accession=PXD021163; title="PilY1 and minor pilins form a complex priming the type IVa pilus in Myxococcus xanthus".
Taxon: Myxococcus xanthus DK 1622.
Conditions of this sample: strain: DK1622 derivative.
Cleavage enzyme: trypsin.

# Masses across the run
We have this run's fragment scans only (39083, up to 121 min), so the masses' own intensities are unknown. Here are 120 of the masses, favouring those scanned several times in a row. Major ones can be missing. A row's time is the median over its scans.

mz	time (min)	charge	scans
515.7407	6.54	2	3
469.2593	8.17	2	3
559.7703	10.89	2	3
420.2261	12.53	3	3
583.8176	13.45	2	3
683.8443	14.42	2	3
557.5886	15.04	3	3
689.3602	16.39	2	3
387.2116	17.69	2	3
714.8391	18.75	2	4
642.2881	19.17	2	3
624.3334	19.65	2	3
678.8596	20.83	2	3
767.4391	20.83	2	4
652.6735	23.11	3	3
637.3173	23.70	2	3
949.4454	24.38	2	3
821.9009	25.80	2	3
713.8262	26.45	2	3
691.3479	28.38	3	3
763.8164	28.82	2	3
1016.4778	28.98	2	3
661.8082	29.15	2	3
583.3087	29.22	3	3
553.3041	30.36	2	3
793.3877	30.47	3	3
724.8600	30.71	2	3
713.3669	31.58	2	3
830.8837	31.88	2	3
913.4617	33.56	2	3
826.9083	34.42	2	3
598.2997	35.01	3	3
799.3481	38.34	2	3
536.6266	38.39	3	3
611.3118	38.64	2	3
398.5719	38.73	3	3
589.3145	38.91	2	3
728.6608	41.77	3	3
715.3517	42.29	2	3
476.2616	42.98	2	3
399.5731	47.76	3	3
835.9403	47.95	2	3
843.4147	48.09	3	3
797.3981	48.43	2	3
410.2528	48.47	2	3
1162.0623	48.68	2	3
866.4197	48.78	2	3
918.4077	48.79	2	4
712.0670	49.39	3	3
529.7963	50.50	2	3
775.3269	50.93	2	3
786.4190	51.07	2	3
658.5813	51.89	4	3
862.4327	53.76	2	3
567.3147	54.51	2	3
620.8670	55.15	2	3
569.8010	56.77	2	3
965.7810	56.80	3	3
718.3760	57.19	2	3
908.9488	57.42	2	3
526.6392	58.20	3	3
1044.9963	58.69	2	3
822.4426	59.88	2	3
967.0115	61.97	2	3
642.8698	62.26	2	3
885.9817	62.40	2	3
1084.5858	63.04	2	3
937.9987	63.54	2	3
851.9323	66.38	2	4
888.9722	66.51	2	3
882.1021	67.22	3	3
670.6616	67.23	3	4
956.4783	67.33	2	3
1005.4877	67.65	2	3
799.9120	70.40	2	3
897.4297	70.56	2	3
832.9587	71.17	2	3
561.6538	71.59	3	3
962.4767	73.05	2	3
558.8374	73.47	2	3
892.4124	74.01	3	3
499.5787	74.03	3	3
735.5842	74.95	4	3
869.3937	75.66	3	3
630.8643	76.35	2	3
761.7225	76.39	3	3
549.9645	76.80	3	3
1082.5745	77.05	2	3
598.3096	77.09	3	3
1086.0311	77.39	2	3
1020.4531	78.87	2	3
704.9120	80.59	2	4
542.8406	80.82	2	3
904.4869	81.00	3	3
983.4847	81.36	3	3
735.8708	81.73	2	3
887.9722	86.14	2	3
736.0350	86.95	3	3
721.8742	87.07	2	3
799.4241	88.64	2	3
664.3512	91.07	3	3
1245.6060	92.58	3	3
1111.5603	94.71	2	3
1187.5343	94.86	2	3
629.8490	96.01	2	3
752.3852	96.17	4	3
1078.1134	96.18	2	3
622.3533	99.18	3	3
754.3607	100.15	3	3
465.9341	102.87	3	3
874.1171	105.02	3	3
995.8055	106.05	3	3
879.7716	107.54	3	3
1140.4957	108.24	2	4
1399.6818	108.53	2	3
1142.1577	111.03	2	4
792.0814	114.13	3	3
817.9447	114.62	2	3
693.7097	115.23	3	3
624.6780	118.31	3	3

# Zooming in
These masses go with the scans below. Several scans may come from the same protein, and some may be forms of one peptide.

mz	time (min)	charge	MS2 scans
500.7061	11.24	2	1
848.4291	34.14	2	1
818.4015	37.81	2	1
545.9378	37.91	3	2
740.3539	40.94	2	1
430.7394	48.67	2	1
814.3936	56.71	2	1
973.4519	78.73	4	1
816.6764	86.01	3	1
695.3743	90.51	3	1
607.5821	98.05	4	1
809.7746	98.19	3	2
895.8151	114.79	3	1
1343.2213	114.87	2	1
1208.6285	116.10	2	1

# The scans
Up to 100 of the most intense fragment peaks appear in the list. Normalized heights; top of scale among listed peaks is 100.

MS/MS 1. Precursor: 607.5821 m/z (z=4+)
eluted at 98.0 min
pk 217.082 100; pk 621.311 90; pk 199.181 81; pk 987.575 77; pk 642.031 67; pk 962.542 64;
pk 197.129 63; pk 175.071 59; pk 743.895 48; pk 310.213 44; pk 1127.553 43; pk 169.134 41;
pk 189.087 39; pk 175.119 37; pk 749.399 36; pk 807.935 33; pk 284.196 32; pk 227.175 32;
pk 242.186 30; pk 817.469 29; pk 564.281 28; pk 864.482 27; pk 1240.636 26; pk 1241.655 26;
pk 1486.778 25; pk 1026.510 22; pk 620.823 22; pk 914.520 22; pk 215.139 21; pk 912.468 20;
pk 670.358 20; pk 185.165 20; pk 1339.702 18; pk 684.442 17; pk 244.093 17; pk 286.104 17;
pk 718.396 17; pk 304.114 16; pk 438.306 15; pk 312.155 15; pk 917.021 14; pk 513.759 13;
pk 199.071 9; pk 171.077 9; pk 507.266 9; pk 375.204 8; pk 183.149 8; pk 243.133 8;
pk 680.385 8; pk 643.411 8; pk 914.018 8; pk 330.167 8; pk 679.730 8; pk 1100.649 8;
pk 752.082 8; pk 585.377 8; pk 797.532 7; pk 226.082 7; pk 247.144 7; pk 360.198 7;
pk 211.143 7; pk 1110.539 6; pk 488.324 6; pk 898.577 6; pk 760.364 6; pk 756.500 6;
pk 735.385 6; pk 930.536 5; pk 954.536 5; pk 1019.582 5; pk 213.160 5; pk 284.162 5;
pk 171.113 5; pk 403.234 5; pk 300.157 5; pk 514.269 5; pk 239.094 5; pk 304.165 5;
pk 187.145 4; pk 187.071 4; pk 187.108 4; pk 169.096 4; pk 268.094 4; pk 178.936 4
Interpretation: SSSELPVLKFVLTNYKNFNAR (0.99)
Fragment annotation: int PV-CO 169.134 | b2 175.071 | y1 175.119 | int LP-CO 183.149 | int VL-CO 185.165 | int LT-CO 187.145 | int SE-CO 189.087 | int PV 197.129 | int SE-H2O 199.071 | int LP 211.143 | int VL 213.160 | int LT 215.139 | int SE 217.082 | int LK 242.186 | int EL 243.133 | b3-H2O 244.093 | int FV 247.144 | int SSE-H2O 286.104 | int SSE 304.114 | int LPV 310.213 | int SEL-H2O 312.155 | int SEL 330.167 | y3 360.198 | y6^2+ 375.204 | int PVLK 438.306 | int VLKF 488.324 | y4 507.266 | y8^2+ 513.759 | y9^2+ 564.281 | int PVLKF 585.377 | y10^2+ 620.823 | y5 621.311 | y16^3+ 642.031 | y11^2+ 670.358 | y17^3+ 679.730 | int PVLKFV 684.442 | y12-NH3^2+ 735.385 | y12^2+ 743.895 | y6 749.399 | y13^2+ 807.935 | y14^2+ 864.482 | y7 912.468 | y15^2+ 914.018 | y16^2+ 962.542 | y8 1026.510 | y9-NH3 1110.539 | y9 1127.553 | y10 1240.636 | y11 1339.702 | y12 1486.778
Likely also present: ILGLVESLLEK (2+, m/z 607.38): b2 227.175 | b3 284.196 | y6 718.396 | y7 817.469 | y9 987.575 | y10 1100.649

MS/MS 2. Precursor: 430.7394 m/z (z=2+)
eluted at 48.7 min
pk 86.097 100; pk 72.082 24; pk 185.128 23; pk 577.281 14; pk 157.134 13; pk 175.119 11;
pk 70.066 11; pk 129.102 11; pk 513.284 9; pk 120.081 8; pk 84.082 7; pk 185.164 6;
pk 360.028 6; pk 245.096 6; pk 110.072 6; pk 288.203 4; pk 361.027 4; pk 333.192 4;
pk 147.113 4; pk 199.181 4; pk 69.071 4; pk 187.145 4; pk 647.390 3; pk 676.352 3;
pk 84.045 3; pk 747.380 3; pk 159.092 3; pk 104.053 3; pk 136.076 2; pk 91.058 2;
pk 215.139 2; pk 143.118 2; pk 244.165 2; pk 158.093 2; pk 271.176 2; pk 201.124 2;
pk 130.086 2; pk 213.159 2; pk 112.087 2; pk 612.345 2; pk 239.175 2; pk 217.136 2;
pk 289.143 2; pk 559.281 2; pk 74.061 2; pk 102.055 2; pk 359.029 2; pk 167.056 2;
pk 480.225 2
Interpretation: IAVPM[+15.9949]WK (0.99)
Fragment annotation: immonium P 70.066 | immonium V 72.082 | immonium K-NH3 84.082 | immonium L/I 86.097 | immonium M 104.053 | y1-H2O 129.102 | y1-NH3 130.086 | y1 147.113 | a2 157.134 | immonium W 159.092 | b2 185.128 | int PM[+15.9949] 245.096 | y4^2+ 289.143 | y2 333.192 | y3 480.225 | y4-CH4SO 513.284 | y4 577.281 | y5-CH4SO 612.345 | y5 676.352 | y6 747.380

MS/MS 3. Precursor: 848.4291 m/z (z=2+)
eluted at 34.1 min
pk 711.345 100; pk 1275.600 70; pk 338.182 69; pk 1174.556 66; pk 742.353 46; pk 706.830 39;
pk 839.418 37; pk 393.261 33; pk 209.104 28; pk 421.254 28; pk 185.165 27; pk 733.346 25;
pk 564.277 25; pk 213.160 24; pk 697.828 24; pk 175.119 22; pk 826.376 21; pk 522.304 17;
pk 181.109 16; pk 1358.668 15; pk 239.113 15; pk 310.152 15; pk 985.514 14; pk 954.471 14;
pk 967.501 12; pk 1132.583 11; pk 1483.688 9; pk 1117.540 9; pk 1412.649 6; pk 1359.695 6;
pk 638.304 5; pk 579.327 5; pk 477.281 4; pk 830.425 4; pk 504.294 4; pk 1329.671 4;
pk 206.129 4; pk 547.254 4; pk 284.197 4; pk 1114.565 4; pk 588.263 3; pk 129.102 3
Interpretation: LVAHTGYKDFPEYR (0.99)
Fragment annotation: y1 175.119 | int AH-CO 181.109 | a2 185.165 | int AH 209.104 | b2 213.160 | int HT 239.113 | b3 284.197 | int AHT 310.152 | y2 338.182 | a4 393.261 | b4 421.254 | b5-H2O 504.294 | b5 522.304 | y4-NH3 547.254 | y4 564.277 | b6 579.327 | y10^2+ 638.304 | y11-H2O^2+ 697.828 | y11^2+ 706.830 | y5 711.345 | y12-H2O^2+ 733.346 | y12^2+ 742.353 | y6 826.376 | prec-H2O^2+ 839.418 | y7 954.471 | b9-H2O 967.501 | b9 985.514 | b10-H2O 1114.565 | y8 1117.540 | b10 1132.583 | y9 1174.556 | y10 1275.600 | b12 1358.668 | y11 1412.649 | y12 1483.688

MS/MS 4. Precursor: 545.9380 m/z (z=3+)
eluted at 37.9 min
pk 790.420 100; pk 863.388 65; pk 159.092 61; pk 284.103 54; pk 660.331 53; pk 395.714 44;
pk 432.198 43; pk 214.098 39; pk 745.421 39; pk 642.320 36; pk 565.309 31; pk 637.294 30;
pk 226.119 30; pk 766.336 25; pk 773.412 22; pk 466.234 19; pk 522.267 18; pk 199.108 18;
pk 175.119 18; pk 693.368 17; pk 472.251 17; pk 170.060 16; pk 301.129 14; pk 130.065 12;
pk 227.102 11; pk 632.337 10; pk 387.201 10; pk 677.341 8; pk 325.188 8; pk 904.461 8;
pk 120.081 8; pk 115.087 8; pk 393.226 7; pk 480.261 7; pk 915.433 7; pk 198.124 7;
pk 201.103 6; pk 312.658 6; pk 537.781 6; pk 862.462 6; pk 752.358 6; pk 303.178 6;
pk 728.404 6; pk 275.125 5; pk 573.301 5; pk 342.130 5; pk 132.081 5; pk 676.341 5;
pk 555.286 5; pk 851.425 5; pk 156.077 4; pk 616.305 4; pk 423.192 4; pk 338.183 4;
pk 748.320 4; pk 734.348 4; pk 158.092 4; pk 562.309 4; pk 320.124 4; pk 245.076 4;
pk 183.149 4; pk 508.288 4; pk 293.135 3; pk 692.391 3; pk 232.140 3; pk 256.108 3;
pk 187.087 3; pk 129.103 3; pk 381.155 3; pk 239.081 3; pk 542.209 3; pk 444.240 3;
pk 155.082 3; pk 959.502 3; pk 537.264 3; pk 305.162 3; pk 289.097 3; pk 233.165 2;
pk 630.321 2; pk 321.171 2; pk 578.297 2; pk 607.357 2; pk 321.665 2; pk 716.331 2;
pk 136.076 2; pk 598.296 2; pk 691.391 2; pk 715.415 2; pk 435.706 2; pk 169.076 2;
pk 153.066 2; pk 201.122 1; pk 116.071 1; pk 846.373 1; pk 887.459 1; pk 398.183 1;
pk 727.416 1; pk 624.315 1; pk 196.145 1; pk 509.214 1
Interpretation: RVTDTSIPEDEAFR (0.99)
Fragment annotation: b2-NH3^2+ 120.081 | y1-NH3 158.092 | y1 175.119 | y2-NH3 305.162 | b6-H2O^2+ 321.665 | int PED 342.130 | y3 393.226 | y7-H2O^2+ 423.192 | y7^2+ 432.198 | b4 472.251 | y4 522.267 | int PEDEA 542.209 | b5-H2O 555.286 | b5 573.301 | a6 632.337 | y5 637.294 | b6-H2O 642.320 | b6 660.331 | a7 745.421 | y6-H2O 748.320 | y6 766.336 | b7 773.412 | y7 863.388

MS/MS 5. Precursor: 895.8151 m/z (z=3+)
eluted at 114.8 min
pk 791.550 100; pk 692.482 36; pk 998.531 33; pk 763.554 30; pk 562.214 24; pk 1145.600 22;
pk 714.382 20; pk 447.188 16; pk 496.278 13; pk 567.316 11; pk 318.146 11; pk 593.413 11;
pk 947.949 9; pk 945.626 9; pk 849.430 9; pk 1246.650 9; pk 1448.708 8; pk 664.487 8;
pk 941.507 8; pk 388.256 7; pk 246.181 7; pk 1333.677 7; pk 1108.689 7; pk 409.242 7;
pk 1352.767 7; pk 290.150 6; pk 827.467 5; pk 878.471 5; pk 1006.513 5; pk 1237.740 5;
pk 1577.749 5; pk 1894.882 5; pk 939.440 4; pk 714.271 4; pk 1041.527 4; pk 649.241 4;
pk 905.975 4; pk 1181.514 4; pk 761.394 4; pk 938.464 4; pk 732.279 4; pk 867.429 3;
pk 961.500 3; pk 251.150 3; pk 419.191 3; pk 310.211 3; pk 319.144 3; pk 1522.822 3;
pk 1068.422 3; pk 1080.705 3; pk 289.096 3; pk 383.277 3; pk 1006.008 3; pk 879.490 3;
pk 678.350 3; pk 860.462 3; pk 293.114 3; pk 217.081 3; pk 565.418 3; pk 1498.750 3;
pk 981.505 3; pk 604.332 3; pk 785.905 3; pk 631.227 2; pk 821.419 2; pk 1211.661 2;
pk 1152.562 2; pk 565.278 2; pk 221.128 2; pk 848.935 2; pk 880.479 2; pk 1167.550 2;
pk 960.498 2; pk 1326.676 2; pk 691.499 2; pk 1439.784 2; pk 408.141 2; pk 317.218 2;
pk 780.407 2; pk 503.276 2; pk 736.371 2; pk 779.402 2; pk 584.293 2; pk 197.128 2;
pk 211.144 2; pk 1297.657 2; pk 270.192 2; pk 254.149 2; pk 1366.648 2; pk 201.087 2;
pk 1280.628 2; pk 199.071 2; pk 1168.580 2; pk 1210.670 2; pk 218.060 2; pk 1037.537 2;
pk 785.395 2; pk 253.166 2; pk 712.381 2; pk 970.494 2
Interpretation: LRLPIVVPGYEDSTFGNIFASYVK (0.99)
Fragment annotation: int VP 197.128 | int LP 211.144 | y2 246.181 | b2-NH3 253.166 | int VPG 254.149 | b2 270.192 | int YE 293.114 | int PIV 310.211 | int PGY 318.146 | b3 383.277 | int YED 408.141 | y3 409.242 | int PGYE 447.188 | y4 496.278 | int PGYED 562.214 | a5 565.418 | y5 567.316 | b5 593.413 | a6 664.487 | b6 692.482 | y6 714.382 | a7 763.554 | b7 791.550 | y7 827.467 | y17-NH3^2+ 939.440 | y8 941.507 | b9 945.626 | y17^2+ 947.949 | y9-NH3 981.505 | y9 998.531 | b10 1108.689 | y10 1145.600 | b11 1237.740 | y11 1246.650 | y12 1333.677 | b12 1352.767 | b13 1439.784 | y13 1448.708 | b14-H2O 1522.822 | y14 1577.749 | y17 1894.882
Likely also present: LHADQLTVC[+57.0215]GASELAAELGAATADHLEQVTDAGLK (4+, m/z 894.70): b2 251.150 | y3 317.218 | y4 388.256 | y6 604.332 | b7 779.402 | b8 878.471 | y9 960.498

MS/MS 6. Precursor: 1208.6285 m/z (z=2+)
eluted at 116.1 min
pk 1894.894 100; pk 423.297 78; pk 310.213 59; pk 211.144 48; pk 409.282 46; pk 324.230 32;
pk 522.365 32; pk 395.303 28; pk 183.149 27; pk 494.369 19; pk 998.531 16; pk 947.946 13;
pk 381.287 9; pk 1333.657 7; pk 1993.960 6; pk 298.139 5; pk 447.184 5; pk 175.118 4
Against scan 5, the neutral mass is about 269.18 Da lighter. Shared peaks include scan 5's y9, y17 and y17^2+. Shifted by that mass: that scan's b5 to 324.230 (b3 here), b6 to 423.297 (b4 here), b7 to 522.365 (b5 here).
Interpretation: LPIVVPGYEDSTFGNIFASYVK (0.90)
Fragment annotation: a2 183.149 | b2 211.144 | int PIV 310.213 | b3 324.230 | a4 395.303 | int PIVV 409.282 | b4 423.297 | int PGYE 447.184 | a5 494.369 | b5 522.365 | y17^2+ 947.946 | y9 998.531 | y17 1894.894 | y18 1993.960

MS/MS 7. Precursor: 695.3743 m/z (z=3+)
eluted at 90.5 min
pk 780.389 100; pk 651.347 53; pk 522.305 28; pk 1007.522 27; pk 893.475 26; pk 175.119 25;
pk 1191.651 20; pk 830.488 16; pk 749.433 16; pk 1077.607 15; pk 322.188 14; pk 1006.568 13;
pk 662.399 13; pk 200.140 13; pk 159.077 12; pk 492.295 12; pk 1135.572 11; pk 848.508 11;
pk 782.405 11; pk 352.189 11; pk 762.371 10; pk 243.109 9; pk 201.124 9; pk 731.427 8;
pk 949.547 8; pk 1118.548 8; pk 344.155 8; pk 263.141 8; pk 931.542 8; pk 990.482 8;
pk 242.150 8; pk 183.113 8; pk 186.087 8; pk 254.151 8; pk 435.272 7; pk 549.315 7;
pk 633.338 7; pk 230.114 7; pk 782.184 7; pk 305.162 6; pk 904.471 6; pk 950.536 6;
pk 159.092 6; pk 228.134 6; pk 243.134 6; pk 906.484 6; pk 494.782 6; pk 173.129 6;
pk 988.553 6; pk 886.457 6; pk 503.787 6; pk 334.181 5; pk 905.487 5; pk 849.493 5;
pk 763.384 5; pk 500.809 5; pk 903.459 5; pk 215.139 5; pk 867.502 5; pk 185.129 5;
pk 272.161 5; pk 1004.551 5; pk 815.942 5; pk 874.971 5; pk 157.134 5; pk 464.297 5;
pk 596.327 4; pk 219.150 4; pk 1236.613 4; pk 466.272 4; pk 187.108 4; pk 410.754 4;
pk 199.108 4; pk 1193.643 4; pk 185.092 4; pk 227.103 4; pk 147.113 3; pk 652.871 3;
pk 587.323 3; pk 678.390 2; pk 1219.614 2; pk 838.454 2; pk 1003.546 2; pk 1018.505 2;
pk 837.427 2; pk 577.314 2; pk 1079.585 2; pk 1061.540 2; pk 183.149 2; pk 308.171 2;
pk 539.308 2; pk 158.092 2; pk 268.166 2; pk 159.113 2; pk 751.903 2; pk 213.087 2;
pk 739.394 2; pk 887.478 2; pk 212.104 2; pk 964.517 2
Interpretation: AGLIHGLSVTGANIEESLFR (0.99)
Fragment annotation: y1-NH3 158.092 | int TG 159.077 | int SV-CO 159.113 | int LS-CO 173.129 | y1 175.119 | int LS-H2O 183.113 | int AN 186.087 | int SV 187.108 | int NI-CO 200.140 | int LS 201.124 | int TGA-H2O 212.104 | int IE-CO 215.139 | int NI 228.134 | int TGA 230.114 | b3 242.150 | int GAN 243.109 | int IE 243.134 | y2-NH3 305.162 | int IHG 308.171 | y2 322.188 | int TGAN 344.155 | y3 435.272 | a5 464.297 | b10-H2O^2+ 466.272 | b5 492.295 | b11-H2O^2+ 494.782 | b11^2+ 503.787 | y4 522.305 | b12^2+ 539.308 | b6 549.315 | b13-H2O^2+ 587.323 | b13^2+ 596.327 | y5-H2O 633.338 | y5 651.347 | b14^2+ 652.871 | b7 662.399 | b8-H2O 731.427 | b8 749.433 | y6 780.389 | b9-H2O 830.488 | b9 848.508 | y7 893.475 | b10-H2O 931.542 | b10 949.547 | b11-H2O 988.553 | y8-NH3 990.482 | b11 1006.568 | y8 1007.522 | b12 1077.607 | y10-NH3 1118.548 | y10 1135.572 | b13 1191.651 | y11 1236.613

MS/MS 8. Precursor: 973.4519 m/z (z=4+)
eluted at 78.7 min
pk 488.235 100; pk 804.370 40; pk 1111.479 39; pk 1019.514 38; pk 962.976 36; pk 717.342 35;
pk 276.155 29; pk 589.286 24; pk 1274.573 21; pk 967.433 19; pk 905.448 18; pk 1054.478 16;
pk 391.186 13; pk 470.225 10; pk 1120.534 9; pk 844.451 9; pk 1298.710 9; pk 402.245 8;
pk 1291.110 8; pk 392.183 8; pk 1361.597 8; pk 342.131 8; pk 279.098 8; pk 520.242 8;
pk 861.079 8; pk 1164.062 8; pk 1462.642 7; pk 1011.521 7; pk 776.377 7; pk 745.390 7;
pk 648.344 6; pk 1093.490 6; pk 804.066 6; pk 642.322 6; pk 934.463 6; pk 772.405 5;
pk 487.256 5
Interpretation: YDLQKPVKPWAYFC[+57.0215]QISDSTTSYGSYSGATPN[+0.9840]EK via the M+1 peak (0.90)
Fragment annotation: y2 276.155 | b2 279.098 | int PN[+0.9840]E 342.131 | y3 391.186 | b3 392.183 | y4-H2O 470.225 | y4 488.235 | b4 520.242 | y5 589.286 | b15^3+ 642.322 | b5 648.344 | y7 717.342 | b6 745.390 | b19^3+ 776.377 | y8 804.370 | b7 844.451 | b15^2+ 962.976 | y9 967.433 | b16^2+ 1019.514 | y10 1054.478 | y11-H2O 1093.490 | y11 1111.479 | b18^2+ 1120.534 | b19^2+ 1164.062 | y12 1274.573 | y13 1361.597 | y14 1462.642

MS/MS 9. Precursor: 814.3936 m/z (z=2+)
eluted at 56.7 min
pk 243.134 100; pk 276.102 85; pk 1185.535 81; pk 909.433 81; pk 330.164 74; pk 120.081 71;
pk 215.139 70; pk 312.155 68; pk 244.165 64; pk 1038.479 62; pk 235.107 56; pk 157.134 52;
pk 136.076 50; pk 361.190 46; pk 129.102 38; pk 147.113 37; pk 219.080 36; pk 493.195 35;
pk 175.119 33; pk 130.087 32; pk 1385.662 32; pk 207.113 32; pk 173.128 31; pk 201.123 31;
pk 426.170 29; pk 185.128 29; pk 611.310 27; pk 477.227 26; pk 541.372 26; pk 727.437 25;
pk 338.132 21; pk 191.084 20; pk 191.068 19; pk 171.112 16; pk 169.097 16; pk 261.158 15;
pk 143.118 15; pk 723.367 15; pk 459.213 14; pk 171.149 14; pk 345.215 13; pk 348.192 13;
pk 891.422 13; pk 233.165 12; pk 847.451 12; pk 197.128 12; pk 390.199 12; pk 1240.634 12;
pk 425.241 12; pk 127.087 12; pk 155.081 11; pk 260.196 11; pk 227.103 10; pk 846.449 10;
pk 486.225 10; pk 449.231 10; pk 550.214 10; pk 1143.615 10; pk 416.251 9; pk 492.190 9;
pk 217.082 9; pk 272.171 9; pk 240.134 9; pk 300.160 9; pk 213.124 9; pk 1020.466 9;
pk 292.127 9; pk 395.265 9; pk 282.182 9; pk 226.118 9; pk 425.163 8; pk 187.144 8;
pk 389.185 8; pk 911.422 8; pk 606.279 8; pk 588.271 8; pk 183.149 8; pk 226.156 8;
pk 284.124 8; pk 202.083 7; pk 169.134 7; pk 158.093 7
Interpretation: IESLFEGESGYATPK (0.99)
Fragment annotation: immonium F 120.081 | y1-H2O 129.102 | y1-NH3 130.087 | immonium Y 136.076 | y1 147.113 | int SL-CO 173.128 | int SL 201.123 | int YA-CO 207.113 | a2 215.139 | int ES 217.082 | y2-H2O 226.156 | int LF-CO 233.165 | int YA 235.107 | b2 243.134 | y2 244.165 | int LF 261.158 | int GYA 292.127 | b3-H2O 312.155 | b3 330.164 | y3 345.215 | int SLF 348.192 | y4 416.251 | b4-H2O 425.241 | y7 723.367 | y9-H2O 891.422 | y9 909.433 | y10-H2O 1020.466 | y10 1038.479 | y11 1185.535 | y13 1385.662

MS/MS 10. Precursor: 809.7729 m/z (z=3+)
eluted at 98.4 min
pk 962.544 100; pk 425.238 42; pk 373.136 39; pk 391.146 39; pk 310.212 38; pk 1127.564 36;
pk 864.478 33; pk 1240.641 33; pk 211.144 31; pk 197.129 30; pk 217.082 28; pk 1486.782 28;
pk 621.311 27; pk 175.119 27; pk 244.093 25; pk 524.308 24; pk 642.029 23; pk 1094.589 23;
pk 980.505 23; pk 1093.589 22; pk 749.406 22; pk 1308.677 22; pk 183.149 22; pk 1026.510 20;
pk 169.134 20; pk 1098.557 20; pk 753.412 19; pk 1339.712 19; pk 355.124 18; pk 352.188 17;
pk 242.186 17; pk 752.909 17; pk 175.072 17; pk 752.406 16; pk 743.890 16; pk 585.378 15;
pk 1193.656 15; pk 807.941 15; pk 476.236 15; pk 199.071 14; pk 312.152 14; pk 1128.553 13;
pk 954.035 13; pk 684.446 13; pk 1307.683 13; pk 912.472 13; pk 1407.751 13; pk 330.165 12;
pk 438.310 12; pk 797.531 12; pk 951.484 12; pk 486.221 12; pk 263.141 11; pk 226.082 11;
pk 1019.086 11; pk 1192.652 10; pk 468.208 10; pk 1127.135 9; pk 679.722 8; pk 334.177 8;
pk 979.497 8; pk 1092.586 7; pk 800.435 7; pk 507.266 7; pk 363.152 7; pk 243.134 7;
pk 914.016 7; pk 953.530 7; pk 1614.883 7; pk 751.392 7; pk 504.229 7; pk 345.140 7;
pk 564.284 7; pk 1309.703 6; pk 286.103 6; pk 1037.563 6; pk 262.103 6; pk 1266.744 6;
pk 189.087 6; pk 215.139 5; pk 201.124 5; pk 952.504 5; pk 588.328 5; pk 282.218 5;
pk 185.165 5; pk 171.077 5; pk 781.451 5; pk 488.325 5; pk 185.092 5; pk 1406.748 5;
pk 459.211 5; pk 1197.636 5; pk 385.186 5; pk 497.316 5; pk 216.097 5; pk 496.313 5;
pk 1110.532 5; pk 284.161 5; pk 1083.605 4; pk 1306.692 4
Same neutral mass as scan 1, in a different charge state and at about the same time. Shared peaks include that scan's y10, y11, y12, y12^2+, y13^2+, y14^2+, y15^2+ and y16^2+.
Interpretation: SSSELPVLKFVLTNYKNFNAR (0.99)
Fragment annotation: int PV-CO 169.134 | b2 175.072 | y1 175.119 | int LP-CO 183.149 | int SE-CO 189.087 | int PV 197.129 | int SE-H2O 199.071 | int LP 211.144 | int LT 215.139 | int TN 216.097 | int SE 217.082 | int LK 242.186 | int EL 243.134 | b3-H2O 244.093 | b3 262.103 | int LPV 310.212 | int SEL 330.165 | a4 363.152 | b4-H2O 373.136 | b4 391.146 | int PVLK 438.310 | a5 476.236 | b5-H2O 486.221 | int VLKF 488.325 | b5 504.229 | y4 507.266 | y9^2+ 564.284 | int PVLKF 585.378 | y5 621.311 | int PVLKFV 684.446 | y12^2+ 743.890 | y6 749.406 | y13^2+ 807.941 | y14^2+ 864.478 | y7 912.472 | y15^2+ 914.016 | b17-NH3^2+ 952.504 | y16-H2O^2+ 953.530 | y16-NH3^2+ 954.035 | y16^2+ 962.544 | y17^2+ 1019.086 | y8 1026.510 | y18^2+ 1083.605 | y9-NH3 1110.532 | y19^2+ 1127.135 | y9 1127.564 | y10 1240.641 | y11 1339.712 | y12 1486.782 | y13 1614.883

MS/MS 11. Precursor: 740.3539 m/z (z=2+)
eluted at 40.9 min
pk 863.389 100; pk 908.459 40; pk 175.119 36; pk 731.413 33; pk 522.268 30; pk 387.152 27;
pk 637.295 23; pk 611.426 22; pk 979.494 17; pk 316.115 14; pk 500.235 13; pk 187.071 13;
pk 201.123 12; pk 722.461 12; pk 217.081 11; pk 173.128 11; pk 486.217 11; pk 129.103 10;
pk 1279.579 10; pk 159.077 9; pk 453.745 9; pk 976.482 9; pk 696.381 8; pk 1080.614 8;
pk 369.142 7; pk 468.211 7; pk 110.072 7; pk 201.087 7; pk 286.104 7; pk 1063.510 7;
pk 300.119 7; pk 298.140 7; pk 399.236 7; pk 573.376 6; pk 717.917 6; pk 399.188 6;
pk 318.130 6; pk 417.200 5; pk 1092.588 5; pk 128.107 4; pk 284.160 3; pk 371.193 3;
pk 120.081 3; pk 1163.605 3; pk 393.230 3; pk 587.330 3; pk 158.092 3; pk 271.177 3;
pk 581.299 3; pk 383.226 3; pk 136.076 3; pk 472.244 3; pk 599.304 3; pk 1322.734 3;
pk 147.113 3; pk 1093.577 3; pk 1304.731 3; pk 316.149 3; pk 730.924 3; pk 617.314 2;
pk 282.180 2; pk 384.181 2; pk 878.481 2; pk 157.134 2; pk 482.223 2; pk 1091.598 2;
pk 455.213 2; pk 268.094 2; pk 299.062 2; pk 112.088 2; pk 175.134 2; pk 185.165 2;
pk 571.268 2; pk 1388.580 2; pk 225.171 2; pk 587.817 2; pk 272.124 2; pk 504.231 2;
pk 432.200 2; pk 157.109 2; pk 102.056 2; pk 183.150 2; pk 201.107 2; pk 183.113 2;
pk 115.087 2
Relative to scan 4, this peptide measures about 156.10 Da lighter. Shared peaks include that scan's y1, y3, y4, y5, y7 and y7^2+. Moved by the same mass: scan 4's b4 to 316.149 (b3 here), b5 to 417.200 (b4 here), b6 to 504.231 (b5 here), b7 to 617.314 (b6 here).
Interpretation: VTDTSIPEDEAFR (0.99)
Fragment annotation: immonium E 102.056 | immonium R-NH3 112.088 | immonium F 120.081 | y1-H2O 157.109 | y1-NH3 158.092 | a2 173.128 | y1 175.119 | b2-H2O 183.113 | int EA 201.087 | b2 201.123 | int TD 217.081 | b3-H2O 298.140 | int TDT-H2O 300.119 | int DEA 316.115 | b3 316.149 | int TDT 318.130 | y3 393.230 | b4-H2O 399.188 | b4 417.200 | y7^2+ 432.200 | int IPED 455.213 | b5-H2O 486.217 | b5 504.231 | y4 522.268 | b6-H2O 599.304 | b6 617.314 | y5 637.295 | y7 863.389 | y8 976.482 | y9 1063.510 | y11 1279.579

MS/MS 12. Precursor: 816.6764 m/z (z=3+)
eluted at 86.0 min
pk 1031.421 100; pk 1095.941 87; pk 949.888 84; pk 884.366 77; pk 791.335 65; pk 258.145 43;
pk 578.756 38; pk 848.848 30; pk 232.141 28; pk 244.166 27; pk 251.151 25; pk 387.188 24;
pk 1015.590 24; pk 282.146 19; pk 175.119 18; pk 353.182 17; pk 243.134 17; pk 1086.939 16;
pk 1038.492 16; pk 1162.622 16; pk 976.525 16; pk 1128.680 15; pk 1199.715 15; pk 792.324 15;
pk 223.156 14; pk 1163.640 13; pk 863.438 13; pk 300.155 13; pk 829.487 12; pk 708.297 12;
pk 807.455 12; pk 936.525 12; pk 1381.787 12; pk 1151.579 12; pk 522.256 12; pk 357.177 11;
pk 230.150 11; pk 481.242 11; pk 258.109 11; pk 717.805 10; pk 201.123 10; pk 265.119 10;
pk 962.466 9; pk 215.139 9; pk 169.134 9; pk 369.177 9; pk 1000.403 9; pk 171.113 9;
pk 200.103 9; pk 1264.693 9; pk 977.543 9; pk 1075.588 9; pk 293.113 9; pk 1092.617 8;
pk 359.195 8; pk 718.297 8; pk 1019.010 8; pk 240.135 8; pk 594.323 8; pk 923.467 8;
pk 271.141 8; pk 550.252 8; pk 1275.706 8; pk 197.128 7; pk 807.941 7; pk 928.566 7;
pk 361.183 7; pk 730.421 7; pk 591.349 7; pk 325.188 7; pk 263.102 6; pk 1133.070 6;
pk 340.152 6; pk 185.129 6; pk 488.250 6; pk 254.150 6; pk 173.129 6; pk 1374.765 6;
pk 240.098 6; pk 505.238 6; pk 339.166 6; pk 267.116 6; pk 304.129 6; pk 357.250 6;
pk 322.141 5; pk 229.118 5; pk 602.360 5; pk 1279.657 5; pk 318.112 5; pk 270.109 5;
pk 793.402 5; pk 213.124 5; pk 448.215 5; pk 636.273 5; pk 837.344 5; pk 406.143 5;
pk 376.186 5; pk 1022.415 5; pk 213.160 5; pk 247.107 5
Interpretation: SGIEYMADFYDRYEEMSEGR (0.99)
Fragment annotation: int GI 171.113 | y1 175.119 | int IE-CO 215.139 | a3 230.150 | y2 232.141 | b3-H2O 240.135 | int IE 243.134 | b3 258.145 | int DF 263.102 | int EY-CO 265.119 | int GIE-H2O 282.146 | int EY 293.113 | int GIE 300.155 | int MAD 318.112 | a4 359.195 | y3 361.183 | b4-H2O 369.177 | b4 387.188 | y4 448.215 | a5 522.256 | b5 550.252 | y9^2+ 578.756 | y10^2+ 636.273 | y6 708.297 | y11^2+ 717.805 | y12^2+ 791.335 | y7 837.344 | y13^2+ 848.848 | y14^2+ 884.366 | y15^2+ 949.888 | y8 1000.403 | y16-H2O^2+ 1022.415 | y16^2+ 1031.421 | y17-H2O^2+ 1086.939 | y17^2+ 1095.941

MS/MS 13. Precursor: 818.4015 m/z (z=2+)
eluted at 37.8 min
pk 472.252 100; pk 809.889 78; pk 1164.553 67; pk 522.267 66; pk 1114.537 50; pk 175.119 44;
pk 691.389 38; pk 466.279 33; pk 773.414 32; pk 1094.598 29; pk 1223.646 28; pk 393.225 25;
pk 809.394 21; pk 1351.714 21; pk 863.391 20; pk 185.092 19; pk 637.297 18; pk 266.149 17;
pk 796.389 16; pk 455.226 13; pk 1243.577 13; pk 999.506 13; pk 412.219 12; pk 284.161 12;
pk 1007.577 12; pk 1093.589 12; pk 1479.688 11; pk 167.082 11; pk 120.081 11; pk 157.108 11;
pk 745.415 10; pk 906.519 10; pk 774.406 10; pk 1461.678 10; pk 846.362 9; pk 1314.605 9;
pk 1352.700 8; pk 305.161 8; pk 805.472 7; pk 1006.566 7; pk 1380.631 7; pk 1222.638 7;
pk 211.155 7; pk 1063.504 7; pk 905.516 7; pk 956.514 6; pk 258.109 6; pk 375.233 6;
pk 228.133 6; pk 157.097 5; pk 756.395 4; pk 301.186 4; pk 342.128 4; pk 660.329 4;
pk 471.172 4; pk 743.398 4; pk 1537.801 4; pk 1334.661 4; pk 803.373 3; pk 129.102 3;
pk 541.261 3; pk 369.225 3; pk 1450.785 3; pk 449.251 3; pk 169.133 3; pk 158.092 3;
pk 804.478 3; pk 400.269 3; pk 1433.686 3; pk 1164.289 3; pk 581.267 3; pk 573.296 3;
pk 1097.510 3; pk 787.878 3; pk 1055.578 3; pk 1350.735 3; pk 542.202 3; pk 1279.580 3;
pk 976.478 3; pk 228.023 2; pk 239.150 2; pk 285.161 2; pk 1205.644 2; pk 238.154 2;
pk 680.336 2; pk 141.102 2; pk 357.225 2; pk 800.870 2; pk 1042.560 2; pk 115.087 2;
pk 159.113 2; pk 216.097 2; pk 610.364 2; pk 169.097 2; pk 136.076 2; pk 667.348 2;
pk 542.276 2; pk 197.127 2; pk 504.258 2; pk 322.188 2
Same neutral mass as scan 4, in a different charge state and at about the same time. The peaks in common include that scan's b5, b6, b7, y1, y3, y4, y5 and y7.
Interpretation: RVTDTSIPEDEAFR (0.99)
Fragment annotation: immonium F 120.081 | y1-H2O 157.108 | y1-NH3 158.092 | y1 175.119 | b2-NH3 239.150 | y2-NH3 305.161 | y2 322.188 | int PED 342.128 | b3 357.225 | y3 393.225 | b4-NH3 455.226 | int PEDE 471.172 | b4 472.252 | y4-H2O 504.258 | y4 522.267 | b5 573.296 | y5 637.297 | b6 660.329 | a7 745.415 | b7-NH3 756.395 | b7 773.414 | prec-H2O^2+ 809.394 | prec-NH3^2+ 809.889 | y7-NH3 846.362 | y7 863.391 | y8 976.478 | b9 999.506 | y9 1063.504 | b10-NH3 1097.510 | b10 1114.537 | y10 1164.553 | b11 1243.577 | y11 1279.580 | b12 1314.605 | y12 1380.631 | a13 1433.686 | b13 1461.678 | y13 1479.688

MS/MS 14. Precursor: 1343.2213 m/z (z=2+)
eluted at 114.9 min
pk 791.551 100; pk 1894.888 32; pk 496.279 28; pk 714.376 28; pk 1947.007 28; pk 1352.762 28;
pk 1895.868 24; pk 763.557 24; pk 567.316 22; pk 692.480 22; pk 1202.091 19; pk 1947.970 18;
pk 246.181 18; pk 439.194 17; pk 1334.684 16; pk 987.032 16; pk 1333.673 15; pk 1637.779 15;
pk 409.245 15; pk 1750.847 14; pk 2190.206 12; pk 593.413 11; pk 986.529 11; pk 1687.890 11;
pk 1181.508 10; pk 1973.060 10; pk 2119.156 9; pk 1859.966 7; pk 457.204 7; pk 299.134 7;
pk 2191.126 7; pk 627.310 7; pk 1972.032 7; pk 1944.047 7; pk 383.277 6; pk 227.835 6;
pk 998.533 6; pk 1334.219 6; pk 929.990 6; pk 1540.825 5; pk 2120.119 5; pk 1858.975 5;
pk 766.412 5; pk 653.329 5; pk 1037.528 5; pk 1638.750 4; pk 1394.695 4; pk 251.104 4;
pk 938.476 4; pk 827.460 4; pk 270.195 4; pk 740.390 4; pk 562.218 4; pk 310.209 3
The same neutral mass as scan 5, at another charge and at about the same time. The peaks in common include scan 5's y3, y4, y5, y6, y7, y9, y12 and y17.
Interpretation: LRLPIVVPGYEDSTFGNIFASYVK (0.99)
Fragment annotation: y2 246.181 | int SY 251.104 | b2 270.195 | b3 383.277 | y3 409.245 | y4 496.279 | int PGYED 562.218 | y5 567.316 | b5 593.413 | b6 692.480 | y6 714.376 | a7 763.557 | b7 791.551 | y7 827.460 | b17^2+ 929.990 | b18^2+ 986.529 | b18^2+ isotope 987.032 | y9 998.533 | y12 1333.673 | prec-H2O^2+ 1334.219 | prec-NH3^2+ 1334.684 | b12 1352.762 | b14 1540.825 | b15 1687.890 | b17 1858.975 | b17 isotope 1859.966 | y17 1894.888 | b18 1972.032 | b19 2119.156

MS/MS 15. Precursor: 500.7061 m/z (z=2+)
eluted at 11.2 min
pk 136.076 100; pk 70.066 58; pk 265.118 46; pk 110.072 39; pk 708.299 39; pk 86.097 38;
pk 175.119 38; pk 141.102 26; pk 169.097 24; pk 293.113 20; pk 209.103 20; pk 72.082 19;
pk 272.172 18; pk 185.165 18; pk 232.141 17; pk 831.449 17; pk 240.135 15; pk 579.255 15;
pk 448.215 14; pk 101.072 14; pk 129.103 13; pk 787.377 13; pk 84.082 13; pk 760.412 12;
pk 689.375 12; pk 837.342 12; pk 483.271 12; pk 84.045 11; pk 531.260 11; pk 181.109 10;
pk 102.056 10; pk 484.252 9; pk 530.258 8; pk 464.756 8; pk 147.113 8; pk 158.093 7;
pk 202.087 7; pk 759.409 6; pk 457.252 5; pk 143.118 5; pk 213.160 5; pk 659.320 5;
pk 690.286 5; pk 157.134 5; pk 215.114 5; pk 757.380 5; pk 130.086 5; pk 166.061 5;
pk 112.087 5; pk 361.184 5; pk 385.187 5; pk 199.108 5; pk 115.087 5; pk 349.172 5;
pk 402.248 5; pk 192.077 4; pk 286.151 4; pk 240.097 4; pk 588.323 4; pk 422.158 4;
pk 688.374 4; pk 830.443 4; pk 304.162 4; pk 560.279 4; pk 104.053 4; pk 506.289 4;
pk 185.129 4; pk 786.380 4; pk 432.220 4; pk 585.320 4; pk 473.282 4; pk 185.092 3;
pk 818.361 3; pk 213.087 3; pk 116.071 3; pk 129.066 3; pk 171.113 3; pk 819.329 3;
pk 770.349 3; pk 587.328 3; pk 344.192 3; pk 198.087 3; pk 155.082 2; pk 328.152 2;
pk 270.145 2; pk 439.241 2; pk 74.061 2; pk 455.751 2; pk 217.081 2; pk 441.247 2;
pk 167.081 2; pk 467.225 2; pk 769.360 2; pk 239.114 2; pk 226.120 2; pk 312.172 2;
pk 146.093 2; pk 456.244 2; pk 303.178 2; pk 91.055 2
Relative to scan 12, this peptide measures about 1447.61 Da lighter. The peaks in common include scan 12's y1, y2, y3, y4, y6 and y7.
Interpretation: YEEMSEGR (0.99)
Fragment annotation: immonium E-H2O 84.045 | immonium E 102.056 | immonium M 104.053 | immonium R-NH3 112.087 | immonium Y 136.076 | y1-NH3 158.093 | y1 175.119 | y2-NH3 215.114 | y2 232.141 | a2 265.118 | b2 293.113 | y3 361.184 | b3 422.158 | y4 448.215 | y5 579.255 | y6-H2O 690.286 | y6 708.299 | y7-H2O 819.329 | y7 837.342
Likely also present: APAATNAAVGR (2+, m/z 499.77): b2 169.097 | b3 240.135 | y4 402.248 | y5 473.282 | y6 587.328 | y7 688.374 | y8 759.409 | y9 830.443

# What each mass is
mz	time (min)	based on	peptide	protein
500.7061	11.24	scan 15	YEEMSEGR	Deoxyhypusine synthase family protein (Q1DBP3)
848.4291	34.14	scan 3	LVAHTGYKDFPEYR	Deoxyhypusine synthase family protein (Q1DBP3)
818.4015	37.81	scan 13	RVTDTSIPEDEAFR	Deoxyhypusine synthase family protein (Q1DBP3)
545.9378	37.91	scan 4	RVTDTSIPEDEAFR	Deoxyhypusine synthase family protein (Q1DBP3)
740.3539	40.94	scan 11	VTDTSIPEDEAFR	Deoxyhypusine synthase family protein (Q1DBP3)
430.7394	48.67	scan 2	IAVPM[+15.9949]WK	Deoxyhypusine synthase family protein (Q1DBP3)
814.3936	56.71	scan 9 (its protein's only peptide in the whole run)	IESLFEGESGYATPK	Hydrolase, NUDIX family (Q1D1A8) (rests on one peptide)
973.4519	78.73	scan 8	YDLQKPVKPWAYFC[+57.0215]QISDSTTSYGSYSGATPN[+0.9840]EK via the M+1 peak	Deoxyhypusine synthase family protein (Q1DBP3)
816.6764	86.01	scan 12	SGIEYMADFYDRYEEMSEGR	Deoxyhypusine synthase family protein (Q1DBP3)
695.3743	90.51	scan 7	AGLIHGLSVTGANIEESLFR	Deoxyhypusine synthase family protein (Q1DBP3)
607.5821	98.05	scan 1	SSSELPVLKFVLTNYKNFNAR	Deoxyhypusine synthase family protein (Q1DBP3)
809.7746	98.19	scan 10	SSSELPVLKFVLTNYKNFNAR	Deoxyhypusine synthase family protein (Q1DBP3)
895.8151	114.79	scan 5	LRLPIVVPGYEDSTFGNIFASYVK	Deoxyhypusine synthase family protein (Q1DBP3)
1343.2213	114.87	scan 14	LRLPIVVPGYEDSTFGNIFASYVK	Deoxyhypusine synthase family protein (Q1DBP3)
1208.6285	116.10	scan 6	LPIVVPGYEDSTFGNIFASYVK	Deoxyhypusine synthase family protein (Q1DBP3)

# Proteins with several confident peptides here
- Scans 1, 2, 3, 4, 5, 6, 7, 8, 10, 11, 12, 13, 14 and 15: 11 peptides of Deoxyhypusine synthase family protein (MXAN_1678, Q1DBP3). These scans cover residues 2-22, 64-97, 114-127, 132-138, 180-203, 214-233 and 258-291 of its 340 residues.